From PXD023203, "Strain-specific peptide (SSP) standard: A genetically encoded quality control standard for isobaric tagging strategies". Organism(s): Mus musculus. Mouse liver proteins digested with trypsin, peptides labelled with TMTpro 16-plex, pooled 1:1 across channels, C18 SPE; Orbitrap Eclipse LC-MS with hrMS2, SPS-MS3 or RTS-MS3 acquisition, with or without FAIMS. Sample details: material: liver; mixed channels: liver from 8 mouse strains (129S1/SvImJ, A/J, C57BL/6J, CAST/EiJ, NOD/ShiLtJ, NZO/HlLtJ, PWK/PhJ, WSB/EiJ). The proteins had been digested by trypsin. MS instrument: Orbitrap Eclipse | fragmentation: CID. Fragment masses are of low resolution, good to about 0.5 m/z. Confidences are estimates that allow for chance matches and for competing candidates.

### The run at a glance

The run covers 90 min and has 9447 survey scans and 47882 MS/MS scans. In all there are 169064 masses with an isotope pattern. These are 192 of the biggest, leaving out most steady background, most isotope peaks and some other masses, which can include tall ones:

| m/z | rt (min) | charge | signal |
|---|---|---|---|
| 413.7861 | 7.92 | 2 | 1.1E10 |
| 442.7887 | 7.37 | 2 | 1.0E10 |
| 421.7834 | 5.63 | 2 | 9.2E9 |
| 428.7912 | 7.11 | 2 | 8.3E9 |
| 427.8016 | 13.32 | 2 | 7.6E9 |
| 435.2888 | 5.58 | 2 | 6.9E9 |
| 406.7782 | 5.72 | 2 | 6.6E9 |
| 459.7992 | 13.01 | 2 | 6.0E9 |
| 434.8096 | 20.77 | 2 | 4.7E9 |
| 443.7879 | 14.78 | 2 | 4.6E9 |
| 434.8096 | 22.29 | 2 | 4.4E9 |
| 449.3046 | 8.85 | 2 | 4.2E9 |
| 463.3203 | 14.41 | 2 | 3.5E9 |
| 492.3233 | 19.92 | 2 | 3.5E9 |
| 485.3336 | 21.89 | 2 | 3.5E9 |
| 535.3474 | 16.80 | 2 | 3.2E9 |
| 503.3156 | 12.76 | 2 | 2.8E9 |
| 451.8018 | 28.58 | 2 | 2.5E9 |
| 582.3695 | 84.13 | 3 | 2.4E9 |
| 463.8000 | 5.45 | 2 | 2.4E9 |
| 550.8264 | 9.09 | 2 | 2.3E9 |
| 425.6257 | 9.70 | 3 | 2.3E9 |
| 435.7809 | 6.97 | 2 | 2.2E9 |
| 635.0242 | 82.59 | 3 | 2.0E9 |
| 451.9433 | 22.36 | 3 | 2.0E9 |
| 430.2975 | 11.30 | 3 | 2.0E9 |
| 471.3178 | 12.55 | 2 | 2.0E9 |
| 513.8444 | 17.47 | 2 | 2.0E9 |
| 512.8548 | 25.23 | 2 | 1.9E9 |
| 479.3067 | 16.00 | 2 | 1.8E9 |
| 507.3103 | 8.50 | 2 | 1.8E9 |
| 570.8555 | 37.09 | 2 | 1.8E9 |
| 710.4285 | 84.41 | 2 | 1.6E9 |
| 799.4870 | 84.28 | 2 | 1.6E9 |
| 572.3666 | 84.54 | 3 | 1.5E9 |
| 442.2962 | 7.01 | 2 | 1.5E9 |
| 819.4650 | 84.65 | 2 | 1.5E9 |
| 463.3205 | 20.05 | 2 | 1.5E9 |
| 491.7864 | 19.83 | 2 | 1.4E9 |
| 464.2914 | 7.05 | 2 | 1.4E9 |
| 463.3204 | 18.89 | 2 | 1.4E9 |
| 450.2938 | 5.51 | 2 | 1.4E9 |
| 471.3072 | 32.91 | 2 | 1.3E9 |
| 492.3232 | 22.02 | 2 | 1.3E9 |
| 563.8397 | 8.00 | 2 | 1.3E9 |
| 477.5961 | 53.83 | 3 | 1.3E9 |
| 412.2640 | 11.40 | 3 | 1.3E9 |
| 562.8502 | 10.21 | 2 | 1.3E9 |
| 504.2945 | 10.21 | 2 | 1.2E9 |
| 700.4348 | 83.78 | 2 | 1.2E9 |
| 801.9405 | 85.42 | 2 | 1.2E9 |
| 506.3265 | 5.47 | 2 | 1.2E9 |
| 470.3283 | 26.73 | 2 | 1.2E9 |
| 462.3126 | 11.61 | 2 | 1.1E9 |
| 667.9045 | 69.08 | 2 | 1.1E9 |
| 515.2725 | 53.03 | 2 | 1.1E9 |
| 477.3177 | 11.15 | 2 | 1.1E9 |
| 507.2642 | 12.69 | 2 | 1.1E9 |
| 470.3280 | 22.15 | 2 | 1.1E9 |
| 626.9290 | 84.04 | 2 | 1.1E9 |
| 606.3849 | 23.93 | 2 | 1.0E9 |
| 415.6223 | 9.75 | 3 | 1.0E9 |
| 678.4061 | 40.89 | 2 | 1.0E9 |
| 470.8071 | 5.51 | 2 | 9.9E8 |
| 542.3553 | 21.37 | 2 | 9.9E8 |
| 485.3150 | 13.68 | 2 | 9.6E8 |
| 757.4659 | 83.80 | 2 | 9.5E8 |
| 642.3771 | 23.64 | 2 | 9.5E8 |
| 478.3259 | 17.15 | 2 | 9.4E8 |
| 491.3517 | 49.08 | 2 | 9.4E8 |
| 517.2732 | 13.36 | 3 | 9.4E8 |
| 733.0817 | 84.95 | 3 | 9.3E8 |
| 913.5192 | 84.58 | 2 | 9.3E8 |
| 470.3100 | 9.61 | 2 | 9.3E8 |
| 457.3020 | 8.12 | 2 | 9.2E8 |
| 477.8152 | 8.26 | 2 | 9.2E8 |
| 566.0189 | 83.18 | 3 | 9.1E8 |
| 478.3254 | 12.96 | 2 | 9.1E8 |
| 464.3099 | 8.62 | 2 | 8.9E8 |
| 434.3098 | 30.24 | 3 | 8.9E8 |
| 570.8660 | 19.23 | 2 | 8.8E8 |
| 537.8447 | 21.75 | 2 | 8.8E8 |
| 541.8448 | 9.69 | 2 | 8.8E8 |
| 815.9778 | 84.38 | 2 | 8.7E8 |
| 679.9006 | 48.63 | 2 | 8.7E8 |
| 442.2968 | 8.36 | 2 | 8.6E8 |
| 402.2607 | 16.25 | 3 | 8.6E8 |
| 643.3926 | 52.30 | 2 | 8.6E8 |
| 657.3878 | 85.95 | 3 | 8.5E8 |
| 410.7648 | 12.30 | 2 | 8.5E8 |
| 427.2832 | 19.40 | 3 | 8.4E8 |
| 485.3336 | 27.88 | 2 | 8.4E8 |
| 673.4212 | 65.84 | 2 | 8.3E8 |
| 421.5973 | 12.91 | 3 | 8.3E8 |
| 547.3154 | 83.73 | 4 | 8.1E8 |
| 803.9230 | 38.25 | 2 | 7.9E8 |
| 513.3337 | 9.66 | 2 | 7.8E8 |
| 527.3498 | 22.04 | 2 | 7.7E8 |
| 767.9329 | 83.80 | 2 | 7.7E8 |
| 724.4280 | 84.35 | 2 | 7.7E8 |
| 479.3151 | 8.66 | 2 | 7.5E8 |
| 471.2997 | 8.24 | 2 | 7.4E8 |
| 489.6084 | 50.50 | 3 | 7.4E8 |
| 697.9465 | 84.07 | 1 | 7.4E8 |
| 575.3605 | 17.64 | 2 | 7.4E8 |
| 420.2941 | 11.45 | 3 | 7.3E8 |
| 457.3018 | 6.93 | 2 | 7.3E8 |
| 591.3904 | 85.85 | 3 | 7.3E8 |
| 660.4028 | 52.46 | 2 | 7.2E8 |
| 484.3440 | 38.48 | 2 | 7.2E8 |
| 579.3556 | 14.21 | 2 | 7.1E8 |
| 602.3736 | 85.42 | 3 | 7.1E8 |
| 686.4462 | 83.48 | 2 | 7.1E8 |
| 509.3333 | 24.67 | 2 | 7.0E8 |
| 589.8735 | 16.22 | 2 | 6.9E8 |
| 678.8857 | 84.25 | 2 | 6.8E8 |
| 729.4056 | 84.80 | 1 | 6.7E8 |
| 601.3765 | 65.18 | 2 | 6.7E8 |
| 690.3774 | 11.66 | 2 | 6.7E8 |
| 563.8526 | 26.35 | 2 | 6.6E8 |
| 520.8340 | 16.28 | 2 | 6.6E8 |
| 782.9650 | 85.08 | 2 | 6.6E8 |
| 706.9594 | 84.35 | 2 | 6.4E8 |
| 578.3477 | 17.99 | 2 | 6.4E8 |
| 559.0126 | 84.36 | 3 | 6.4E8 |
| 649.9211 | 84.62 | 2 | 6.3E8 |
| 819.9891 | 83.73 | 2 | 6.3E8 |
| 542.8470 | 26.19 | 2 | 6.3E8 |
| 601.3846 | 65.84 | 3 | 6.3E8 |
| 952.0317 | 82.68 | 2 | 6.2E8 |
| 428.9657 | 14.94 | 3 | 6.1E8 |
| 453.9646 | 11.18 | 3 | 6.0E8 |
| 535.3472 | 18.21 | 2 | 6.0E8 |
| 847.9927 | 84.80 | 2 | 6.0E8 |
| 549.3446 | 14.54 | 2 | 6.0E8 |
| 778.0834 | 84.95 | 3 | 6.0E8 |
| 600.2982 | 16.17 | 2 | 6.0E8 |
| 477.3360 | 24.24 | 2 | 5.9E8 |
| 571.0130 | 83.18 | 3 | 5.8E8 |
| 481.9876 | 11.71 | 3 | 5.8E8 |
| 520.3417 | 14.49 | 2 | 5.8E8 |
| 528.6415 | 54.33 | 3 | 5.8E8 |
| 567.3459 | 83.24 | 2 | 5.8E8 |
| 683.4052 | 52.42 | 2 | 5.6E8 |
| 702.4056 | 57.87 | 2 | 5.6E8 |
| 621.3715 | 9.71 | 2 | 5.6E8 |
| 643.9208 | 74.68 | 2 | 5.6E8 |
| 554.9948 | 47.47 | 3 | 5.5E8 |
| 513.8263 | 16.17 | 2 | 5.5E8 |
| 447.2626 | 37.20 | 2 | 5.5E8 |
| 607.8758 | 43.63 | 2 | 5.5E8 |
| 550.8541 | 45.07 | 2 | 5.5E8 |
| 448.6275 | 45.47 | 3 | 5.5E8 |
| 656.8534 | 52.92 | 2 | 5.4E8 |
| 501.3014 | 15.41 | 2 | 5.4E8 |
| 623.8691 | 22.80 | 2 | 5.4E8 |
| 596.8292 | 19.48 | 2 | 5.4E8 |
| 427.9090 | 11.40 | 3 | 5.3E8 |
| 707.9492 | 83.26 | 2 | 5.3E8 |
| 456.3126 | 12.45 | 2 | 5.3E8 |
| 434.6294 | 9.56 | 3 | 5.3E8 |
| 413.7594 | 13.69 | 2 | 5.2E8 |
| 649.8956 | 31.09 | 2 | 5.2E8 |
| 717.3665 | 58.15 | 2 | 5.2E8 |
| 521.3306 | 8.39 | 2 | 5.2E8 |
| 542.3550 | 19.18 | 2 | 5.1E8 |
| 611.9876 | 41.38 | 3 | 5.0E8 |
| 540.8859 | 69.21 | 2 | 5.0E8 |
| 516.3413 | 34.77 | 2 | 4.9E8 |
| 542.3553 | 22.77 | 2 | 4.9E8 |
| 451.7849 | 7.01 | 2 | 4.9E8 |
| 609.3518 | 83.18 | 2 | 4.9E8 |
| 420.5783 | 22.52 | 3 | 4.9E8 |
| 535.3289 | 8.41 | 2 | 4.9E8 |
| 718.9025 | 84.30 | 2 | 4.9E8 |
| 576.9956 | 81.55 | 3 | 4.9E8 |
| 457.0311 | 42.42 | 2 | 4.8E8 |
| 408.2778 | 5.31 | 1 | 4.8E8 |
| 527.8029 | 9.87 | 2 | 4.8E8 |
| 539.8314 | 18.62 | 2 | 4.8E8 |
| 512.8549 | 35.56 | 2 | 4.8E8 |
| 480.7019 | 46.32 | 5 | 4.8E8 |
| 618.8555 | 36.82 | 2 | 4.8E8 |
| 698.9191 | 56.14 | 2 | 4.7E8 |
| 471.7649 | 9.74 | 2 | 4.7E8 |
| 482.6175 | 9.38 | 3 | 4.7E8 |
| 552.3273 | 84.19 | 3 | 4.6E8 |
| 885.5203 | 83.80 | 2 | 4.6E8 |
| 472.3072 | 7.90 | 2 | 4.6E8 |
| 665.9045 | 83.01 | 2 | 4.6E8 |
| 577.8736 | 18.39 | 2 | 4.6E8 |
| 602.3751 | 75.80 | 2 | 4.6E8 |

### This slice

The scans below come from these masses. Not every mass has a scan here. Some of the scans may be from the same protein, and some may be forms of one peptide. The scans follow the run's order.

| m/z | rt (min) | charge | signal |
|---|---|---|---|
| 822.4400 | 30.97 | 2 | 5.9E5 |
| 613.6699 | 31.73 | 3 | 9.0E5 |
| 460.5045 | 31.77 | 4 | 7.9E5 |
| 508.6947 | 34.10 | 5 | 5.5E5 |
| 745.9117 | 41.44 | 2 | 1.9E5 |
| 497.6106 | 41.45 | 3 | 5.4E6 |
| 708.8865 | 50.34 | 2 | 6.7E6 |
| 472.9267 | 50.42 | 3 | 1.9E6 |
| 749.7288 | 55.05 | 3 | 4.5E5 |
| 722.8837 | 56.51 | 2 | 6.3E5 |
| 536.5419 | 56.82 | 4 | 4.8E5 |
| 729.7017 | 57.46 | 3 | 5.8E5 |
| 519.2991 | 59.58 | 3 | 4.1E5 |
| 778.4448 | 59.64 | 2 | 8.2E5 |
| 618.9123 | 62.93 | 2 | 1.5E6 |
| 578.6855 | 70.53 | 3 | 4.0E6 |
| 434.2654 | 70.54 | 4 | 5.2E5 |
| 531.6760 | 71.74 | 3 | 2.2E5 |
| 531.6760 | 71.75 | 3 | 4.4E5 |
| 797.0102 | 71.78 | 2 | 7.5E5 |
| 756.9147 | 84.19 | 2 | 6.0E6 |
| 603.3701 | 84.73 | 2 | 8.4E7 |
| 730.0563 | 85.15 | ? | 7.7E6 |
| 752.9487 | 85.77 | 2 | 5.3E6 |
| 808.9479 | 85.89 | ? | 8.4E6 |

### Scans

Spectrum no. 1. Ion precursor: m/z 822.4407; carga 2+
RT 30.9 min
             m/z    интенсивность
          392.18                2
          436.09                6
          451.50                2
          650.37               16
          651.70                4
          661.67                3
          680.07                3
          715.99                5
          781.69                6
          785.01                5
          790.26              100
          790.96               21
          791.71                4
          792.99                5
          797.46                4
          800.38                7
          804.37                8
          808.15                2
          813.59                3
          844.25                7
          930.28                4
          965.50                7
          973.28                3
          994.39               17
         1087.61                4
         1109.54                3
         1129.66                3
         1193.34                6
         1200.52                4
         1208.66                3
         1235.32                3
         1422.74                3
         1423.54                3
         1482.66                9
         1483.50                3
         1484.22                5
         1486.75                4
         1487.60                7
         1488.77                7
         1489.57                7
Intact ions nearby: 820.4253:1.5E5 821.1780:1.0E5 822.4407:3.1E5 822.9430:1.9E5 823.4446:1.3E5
Peak identities: 994.39 is y6, 650.37 is b3, 965.50 is b6, 436.09 is b1, 1193.34 is b8, 797.46 is b4, 1109.54 is y7, 813.59 is parent-H2O^2+, 1208.66 is y8, 451.50 is y1
Suggested sequence: (+304.21)-MVDM(+15.99)PANNK(+304.21), probability 99%

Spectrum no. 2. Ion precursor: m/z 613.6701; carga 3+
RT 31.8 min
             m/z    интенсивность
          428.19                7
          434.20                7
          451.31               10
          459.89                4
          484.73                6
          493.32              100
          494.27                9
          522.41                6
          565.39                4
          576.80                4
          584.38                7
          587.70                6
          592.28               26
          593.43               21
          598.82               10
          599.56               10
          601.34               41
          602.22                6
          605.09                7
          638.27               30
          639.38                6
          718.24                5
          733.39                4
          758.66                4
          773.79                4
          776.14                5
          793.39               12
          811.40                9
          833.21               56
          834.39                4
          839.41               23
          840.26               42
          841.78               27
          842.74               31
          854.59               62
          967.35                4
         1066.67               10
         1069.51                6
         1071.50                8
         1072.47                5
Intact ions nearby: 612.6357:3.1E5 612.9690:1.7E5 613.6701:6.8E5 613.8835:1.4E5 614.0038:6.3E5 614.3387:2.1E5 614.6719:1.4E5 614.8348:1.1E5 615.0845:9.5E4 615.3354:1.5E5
Peak identities: 493.32 is y8^2+, 854.59 is b5, 833.21 is b12^2+, 601.34 is y10^2+, 638.27 is b3, 592.28 is y10-H2O^2+, 639.38 is b3 isotope, 565.39 is y4, 967.35 is b6
Suggested sequence: (+304.21)-AFDTDIHAVRPHR, probability 90%

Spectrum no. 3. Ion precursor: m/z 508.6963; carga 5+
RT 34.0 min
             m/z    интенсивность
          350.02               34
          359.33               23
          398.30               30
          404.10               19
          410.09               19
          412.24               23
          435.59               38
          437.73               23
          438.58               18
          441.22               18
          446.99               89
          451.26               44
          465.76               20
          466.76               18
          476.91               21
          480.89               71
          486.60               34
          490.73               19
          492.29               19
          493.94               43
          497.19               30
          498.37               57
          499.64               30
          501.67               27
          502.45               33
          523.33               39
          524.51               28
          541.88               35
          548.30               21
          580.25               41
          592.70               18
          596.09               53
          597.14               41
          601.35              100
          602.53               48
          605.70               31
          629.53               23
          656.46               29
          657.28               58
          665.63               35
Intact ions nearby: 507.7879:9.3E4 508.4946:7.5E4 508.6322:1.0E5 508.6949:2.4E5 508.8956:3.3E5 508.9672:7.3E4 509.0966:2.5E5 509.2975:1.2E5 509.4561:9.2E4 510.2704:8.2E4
Peak identities: nothing assigned
Suggested sequence: none found

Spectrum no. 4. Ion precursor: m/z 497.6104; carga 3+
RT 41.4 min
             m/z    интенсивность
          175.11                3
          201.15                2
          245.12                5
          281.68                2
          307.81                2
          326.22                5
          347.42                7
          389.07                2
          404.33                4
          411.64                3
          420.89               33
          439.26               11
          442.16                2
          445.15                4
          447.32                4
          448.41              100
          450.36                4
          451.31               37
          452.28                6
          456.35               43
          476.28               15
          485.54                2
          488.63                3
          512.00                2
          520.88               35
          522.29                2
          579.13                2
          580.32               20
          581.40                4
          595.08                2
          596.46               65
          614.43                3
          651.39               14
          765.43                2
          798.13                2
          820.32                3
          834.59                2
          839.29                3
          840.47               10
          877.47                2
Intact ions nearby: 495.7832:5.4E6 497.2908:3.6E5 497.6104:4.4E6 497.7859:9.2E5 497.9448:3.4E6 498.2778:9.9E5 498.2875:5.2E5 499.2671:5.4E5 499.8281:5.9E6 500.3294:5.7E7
Peak identities: 448.41 is y5^2+, 596.46 is b3, 456.35 is b6^2+, 451.31 is y1, 520.88 is b7^2+, 420.89 is b5^2+, 580.32 is y2, 651.39 is y3, 439.26 is y5-H2O^2+, 840.47 is b5, 347.42 is b4^2+, 452.28 is y1 isotope, 326.22 is y3^2+, 447.32 is b6-H2O^2+, 581.40 is y2 isotope
Suggested sequence: (+304.21)-GSFPM(+15.99)AEK(+304.21), probability 90% / (+304.21)-FQAEMEK(+304.21), probability 10%

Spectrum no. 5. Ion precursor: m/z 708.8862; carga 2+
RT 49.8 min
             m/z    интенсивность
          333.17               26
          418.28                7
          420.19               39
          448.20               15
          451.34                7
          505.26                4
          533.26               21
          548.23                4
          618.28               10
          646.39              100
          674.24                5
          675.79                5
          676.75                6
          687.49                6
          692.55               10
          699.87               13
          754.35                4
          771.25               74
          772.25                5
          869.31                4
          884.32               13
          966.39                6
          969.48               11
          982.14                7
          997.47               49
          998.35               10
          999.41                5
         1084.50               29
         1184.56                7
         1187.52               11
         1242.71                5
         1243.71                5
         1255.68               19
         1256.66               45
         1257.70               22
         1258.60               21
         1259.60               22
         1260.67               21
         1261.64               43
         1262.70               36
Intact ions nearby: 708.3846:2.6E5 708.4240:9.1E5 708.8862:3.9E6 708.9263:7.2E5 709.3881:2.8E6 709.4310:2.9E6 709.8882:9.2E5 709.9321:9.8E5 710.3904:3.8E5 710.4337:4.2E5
Peak identities: 646.39 is b3, 771.25 is y7, 997.47 is y9, 420.19 is b1, 1084.50 is b7, 333.17 is y3, 533.26 is b2, 448.20 is y4, 699.87 is parent-H2O^2+, 884.32 is y8, 969.48 is b6, 998.35 is y9 isotope, 618.28 is a3, 772.25 is y7 isotope, 674.24 is y6, 1242.71 is b9, 754.35 is y7-NH3, 505.26 is a2
Suggested sequence: (+304.21)-DLLPPEDASR, probability 99%

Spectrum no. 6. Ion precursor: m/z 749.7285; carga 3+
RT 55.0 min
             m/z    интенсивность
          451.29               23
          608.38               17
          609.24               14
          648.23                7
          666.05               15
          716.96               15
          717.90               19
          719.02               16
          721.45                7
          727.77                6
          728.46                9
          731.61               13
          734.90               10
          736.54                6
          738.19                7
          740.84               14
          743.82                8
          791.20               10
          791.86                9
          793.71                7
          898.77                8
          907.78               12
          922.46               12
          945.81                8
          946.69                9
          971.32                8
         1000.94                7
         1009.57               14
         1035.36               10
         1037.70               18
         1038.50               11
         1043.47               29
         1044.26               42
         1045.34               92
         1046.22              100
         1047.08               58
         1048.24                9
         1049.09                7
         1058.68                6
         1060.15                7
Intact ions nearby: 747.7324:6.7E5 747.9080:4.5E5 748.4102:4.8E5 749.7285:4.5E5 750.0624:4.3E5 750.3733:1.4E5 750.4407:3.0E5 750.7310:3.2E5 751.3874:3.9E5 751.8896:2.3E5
Peak identities: 1045.34 is y6, 451.29 is y1, 717.90 is b11-H2O^2+, 666.05 is y3, 922.46 is y14^2+, 791.20 is b12^2+, 898.77 is b14^2+, 743.82 is parent-H2O^3+, 793.71 is y12^2+, 648.23 is y3-H2O
Suggested sequence: (+304.21)-VEQLGAEGNVEESQK(+304.21) with a sodium ion in place of a proton (+21.982 Da) (unlocalised), probability 70%

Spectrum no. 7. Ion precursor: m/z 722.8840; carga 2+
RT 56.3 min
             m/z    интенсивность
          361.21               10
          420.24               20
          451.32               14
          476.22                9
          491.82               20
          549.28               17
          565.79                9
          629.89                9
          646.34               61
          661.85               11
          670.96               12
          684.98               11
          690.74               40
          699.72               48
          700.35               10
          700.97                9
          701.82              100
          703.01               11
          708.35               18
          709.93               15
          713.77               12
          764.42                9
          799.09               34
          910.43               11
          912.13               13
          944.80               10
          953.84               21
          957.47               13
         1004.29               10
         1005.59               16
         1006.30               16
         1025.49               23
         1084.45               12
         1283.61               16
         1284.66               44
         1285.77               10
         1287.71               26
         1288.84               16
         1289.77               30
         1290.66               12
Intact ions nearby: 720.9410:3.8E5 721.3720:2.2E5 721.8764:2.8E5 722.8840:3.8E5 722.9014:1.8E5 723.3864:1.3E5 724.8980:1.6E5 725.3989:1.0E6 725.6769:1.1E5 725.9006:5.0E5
Compared with scan 5, this peptide measures about 28.00 Da heavier. The peaks in common include scan 5's b1, b3 and b7. Moved by the same mass: that scan's y3 to 361.21, y4 to 476.22, y6 to 701.82, y7 to 799.09, y8 to 912.13.
Peak identities: 701.82 is y6, 646.34 is b3, 799.09 is y7, 1025.49 is y9, 420.24 is b1, 912.13 is y8, 713.77 is parent-H2O^2+, 1084.45 is b7, 703.01 is y6 isotope, 361.21 is y3, 476.22 is y4
Suggested sequence: (+304.21)-DLLPPEDAS(+27.99)R, probability 85%

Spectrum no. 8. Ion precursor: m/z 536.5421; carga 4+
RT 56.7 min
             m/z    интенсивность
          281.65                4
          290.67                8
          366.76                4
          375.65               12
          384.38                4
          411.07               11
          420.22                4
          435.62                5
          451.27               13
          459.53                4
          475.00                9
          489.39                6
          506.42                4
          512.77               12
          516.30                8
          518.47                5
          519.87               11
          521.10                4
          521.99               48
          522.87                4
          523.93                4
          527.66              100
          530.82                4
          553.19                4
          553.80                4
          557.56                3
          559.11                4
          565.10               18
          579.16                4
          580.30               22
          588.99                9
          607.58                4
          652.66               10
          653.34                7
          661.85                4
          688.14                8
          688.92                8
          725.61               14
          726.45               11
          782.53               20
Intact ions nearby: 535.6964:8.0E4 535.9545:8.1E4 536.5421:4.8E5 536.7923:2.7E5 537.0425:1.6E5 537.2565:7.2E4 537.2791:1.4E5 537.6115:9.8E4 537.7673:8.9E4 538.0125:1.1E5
Peak identities: 521.99 is y11^3+, 580.30 is y2 or b3, 782.53 is b12^2+ or y11^2+, 451.27 is y1, 519.87 is b8^2+, 652.66 is b10^2+ or y8^2+, 588.99 is y7^2+
Suggested sequence: (+304.21)-AGM(+15.99)STAQAQHFLEK(+304.21), probability 99%

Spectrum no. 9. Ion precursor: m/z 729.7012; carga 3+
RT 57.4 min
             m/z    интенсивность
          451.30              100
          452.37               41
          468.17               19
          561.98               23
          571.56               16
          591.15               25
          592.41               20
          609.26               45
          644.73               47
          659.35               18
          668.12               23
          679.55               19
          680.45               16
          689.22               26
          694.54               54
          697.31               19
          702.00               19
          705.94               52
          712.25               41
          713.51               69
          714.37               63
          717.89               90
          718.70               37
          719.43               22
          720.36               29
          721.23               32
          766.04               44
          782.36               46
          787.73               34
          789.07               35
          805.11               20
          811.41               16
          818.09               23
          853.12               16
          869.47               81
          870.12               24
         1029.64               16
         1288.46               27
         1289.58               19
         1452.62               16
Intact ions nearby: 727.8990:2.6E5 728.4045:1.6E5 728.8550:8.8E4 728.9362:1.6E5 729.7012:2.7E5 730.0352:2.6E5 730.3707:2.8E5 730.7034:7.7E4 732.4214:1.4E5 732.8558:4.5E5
Peak identities: 451.30 is y1, 644.73 is b9^2+, 609.26 is y3, 452.37 is y1 isotope, 720.36 is y4-NH3, 689.22 is y9^2+, 561.98 is b8-H2O^2+, 719.43 is y4-H2O, 592.41 is y3-NH3, 811.41 is b5, 1029.64 is y6-H2O
Suggested sequence: (+304.21)-M(+15.99)GSQSVDDFYQGTK(+304.21), probability 60%

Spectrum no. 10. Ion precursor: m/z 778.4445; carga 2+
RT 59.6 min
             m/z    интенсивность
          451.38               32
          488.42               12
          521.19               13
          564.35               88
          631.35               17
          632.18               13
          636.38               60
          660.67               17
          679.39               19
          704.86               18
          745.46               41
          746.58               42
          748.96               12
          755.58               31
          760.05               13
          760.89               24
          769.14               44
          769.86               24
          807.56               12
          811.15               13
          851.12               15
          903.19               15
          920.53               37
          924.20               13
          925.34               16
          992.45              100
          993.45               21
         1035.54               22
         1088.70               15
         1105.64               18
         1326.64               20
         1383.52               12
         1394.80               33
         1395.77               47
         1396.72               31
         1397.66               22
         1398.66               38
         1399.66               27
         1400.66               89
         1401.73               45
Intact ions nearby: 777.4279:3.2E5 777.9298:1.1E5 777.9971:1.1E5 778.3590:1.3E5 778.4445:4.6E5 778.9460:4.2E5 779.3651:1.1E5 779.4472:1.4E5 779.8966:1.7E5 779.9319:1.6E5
Peak identities: 992.45 is b6, 564.35 is y2, 636.38 is b3, 769.14 is parent-H2O^2+, 920.53 is y5, 451.38 is y1, 1035.54 is y6, 993.45 is b6 isotope, 679.39 is y3, 1105.64 is b7, 521.19 is b2, 807.56 is y4
Suggested sequence: (+304.21)-SEDLQDLK(+304.21), probability 99%

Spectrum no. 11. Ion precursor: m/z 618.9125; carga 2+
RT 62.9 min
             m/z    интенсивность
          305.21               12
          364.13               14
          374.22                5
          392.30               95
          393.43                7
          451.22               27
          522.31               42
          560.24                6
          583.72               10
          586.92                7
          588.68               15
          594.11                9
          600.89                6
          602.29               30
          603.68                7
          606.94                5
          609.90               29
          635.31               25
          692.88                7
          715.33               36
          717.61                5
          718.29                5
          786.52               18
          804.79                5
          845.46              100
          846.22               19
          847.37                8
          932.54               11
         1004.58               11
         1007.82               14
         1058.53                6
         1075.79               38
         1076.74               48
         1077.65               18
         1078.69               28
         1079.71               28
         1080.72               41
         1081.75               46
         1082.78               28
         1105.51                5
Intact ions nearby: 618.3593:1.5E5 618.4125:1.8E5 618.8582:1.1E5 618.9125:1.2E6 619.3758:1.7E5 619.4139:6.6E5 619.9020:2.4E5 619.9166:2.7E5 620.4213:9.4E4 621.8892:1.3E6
Peak identities: nothing assigned
Suggested sequence: no reliable match

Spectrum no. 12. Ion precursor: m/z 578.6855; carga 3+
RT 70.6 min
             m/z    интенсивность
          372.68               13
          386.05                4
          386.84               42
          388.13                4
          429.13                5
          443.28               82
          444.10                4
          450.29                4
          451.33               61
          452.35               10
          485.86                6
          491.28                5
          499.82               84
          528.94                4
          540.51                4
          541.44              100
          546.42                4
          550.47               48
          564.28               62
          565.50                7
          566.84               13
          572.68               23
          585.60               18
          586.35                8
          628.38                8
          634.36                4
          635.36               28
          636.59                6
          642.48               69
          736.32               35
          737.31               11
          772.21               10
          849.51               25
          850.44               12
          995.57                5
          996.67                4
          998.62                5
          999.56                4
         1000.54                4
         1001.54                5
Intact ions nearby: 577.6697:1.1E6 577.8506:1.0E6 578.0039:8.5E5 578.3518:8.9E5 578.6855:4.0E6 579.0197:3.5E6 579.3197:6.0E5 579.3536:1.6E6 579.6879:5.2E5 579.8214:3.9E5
Peak identities: 541.44 is b7-H2O^2+ or y7-H2O^2+, 499.82 is b6^2+, 443.28 is b5^2+, 642.48 is b9^2+, 564.28 is y2, 451.33 is y1, 550.47 is y7^2+ or b7^2+, 386.84 is b4^2+, 736.32 is y4, 635.36 is y3 or b3, 849.51 is y5, 572.68 is parent-H2O^3+, 585.60 is b8^2+, 850.44 is y5 isotope, 737.31 is y4 isotope, 452.35 is y1 isotope, 772.21 is b4, 998.62 is b6, 999.56 is b6 isotope
Suggested sequence: (+304.21)-QSDHILTALK(+304.21), probability 99%

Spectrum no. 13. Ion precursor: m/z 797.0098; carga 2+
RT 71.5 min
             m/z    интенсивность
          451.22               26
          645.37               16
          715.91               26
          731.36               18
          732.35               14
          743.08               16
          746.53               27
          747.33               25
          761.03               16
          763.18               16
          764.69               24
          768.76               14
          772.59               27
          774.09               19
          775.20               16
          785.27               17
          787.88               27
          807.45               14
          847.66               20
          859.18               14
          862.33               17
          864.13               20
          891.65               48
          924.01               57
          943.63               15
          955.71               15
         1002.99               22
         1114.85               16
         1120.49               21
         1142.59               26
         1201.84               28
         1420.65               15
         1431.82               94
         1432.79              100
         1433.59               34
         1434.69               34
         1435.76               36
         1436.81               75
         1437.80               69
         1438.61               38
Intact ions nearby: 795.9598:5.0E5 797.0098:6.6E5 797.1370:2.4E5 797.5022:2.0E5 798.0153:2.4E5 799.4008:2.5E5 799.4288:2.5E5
Peak identities: 1201.84 is y7, 746.53 is b4, 787.88 is parent-H2O^2+, 451.22 is y1, 1142.59 is b7, 847.66 is y4
Suggested sequence: (+304.21)-SVVRPWIK(+304.21), probability 85%

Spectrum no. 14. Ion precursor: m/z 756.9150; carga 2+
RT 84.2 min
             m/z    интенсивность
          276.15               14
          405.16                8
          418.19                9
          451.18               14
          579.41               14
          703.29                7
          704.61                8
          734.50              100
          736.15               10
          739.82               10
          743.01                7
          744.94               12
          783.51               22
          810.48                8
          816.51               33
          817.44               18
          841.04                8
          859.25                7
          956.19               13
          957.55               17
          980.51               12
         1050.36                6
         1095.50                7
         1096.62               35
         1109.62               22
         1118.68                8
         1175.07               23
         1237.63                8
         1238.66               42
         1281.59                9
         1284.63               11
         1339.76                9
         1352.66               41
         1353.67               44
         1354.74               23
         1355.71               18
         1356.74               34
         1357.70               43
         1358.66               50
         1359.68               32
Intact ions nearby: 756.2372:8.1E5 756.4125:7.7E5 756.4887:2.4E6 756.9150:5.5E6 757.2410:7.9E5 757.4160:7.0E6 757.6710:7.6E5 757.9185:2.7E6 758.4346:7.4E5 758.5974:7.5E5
Peak identities: 816.51 is b5, 817.44 is b5 isotope, 276.15 is y2, 980.51 is y8, 418.19 is b1, 810.48 is y6, 405.16 is y3, 1237.63 is b8, 703.29 is b4, 1095.50 is y9
Suggested sequence: (+304.21)-IS(+27.99)GLIYEETR, probability 40%

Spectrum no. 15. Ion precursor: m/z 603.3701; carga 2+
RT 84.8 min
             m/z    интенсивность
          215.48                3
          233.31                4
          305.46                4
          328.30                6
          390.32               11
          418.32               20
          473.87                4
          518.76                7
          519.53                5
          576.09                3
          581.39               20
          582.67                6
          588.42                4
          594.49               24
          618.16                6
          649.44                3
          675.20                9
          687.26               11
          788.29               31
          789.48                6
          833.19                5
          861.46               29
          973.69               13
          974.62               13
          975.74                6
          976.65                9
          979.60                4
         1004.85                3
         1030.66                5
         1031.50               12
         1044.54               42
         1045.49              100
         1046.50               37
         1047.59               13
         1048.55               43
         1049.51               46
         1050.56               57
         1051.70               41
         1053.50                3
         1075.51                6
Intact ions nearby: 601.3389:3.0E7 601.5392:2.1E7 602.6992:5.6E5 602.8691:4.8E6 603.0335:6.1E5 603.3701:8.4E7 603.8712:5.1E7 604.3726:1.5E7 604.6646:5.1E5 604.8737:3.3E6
Peak identities: 788.29 is y7, 861.46 is b5, 594.49 is parent-H2O^2+, 418.32 is b1, 974.62 is b6, 1031.50 is b7, 687.26 is y6, 390.32 is a1, 675.20 is b4, 975.74 is b6 isotope, 789.48 is y7 isotope, 618.16 is b3
Suggested sequence: (+304.21)-LTVGWLGR, probability 99%

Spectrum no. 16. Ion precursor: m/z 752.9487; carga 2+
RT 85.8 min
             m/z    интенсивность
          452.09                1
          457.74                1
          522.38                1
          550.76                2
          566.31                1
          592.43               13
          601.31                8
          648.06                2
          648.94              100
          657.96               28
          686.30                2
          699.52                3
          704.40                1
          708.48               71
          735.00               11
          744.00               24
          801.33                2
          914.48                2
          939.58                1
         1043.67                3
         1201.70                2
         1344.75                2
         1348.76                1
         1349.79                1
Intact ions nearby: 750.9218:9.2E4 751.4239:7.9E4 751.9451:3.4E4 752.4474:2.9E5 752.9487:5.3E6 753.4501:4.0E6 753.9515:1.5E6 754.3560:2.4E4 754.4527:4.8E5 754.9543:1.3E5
Peak identities: 744.00 is parent-H2O^2+, 1043.67 is b8, 686.30 is y7-H2O, 914.48 is b7, 1201.70 is b10
Suggested sequence: (+304.21)-GGAVIVLEGTLTA, probability 90%

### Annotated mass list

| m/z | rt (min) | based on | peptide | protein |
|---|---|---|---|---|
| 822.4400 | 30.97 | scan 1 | (+304.21)-MVDM(+15.99)PANNK(+304.21) | Mettl26 |
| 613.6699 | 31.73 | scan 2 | (+304.21)-AFDTDIHAVRPHR | Hal |
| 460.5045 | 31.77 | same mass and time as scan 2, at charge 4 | (+304.21)-AFDTDIHAVRPHR | Hal |
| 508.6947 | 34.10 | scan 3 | unlabelled | - |
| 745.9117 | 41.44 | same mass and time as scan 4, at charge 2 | (+304.21)-GSFPM(+15.99)AEK(+304.21) | Cyp2c29 |
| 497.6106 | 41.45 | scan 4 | (+304.21)-GSFPM(+15.99)AEK(+304.21) | Cyp2c29 |
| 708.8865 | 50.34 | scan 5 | (+304.21)-DLLPPEDASR | Dpys |
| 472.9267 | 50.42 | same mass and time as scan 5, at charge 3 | (+304.21)-DLLPPEDASR | Dpys |
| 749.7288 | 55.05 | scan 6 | (+304.21)-VEQLGAEGNVEESQK(+304.21), carrying a sodium ion in place of a proton (+21.982 Da) at an undetermined site (uncertain) | Luc7l2, if the peptide is right |
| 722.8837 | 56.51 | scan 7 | (+304.21)-DLLPPEDAS(+27.99)R | Dpys |
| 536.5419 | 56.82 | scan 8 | (+304.21)-AGM(+15.99)STAQAQHFLEK(+304.21) | Gstk1 |
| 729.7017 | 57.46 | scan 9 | (+304.21)-M(+15.99)GSQSVDDFYQGTK(+304.21) (uncertain) | Dpys, if the peptide is right |
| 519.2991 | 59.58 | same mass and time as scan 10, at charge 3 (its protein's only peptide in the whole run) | (+304.21)-SEDLQDLK(+304.21) | Tfr2 (rests on one peptide) |
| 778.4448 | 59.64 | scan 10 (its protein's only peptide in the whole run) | (+304.21)-SEDLQDLK(+304.21) | Tfr2 (rests on one peptide) |
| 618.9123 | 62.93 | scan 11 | unlabelled | - |
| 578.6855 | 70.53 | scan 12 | (+304.21)-QSDHILTALK(+304.21) | Iqgap2 |
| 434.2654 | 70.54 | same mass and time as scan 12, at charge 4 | (+304.21)-QSDHILTALK(+304.21) | Iqgap2 |
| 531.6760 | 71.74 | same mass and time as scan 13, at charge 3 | (+304.21)-SVVRPWIK(+304.21) | Hal |
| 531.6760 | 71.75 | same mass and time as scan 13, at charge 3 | (+304.21)-SVVRPWIK(+304.21) | Hal |
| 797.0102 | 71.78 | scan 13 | (+304.21)-SVVRPWIK(+304.21) | Hal |
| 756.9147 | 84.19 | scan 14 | (+304.21)-IS(+27.99)GLIYEETR (only a guess) | H4c1, if the peptide is right |
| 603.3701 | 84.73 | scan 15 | (+304.21)-LTVGWLGR | Hal |
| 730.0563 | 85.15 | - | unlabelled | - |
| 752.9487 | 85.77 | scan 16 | (+304.21)-GGAVIVLEGTLTA | Pbld1 (or a close relative) |
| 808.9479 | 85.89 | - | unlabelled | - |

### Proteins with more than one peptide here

- Scans 2, 13 and 15: 3 peptides of Histidine ammonia-lyase (Hal, P35492). These scans cover residues 22-29, 347-359 and 585-592 of its 657 residues.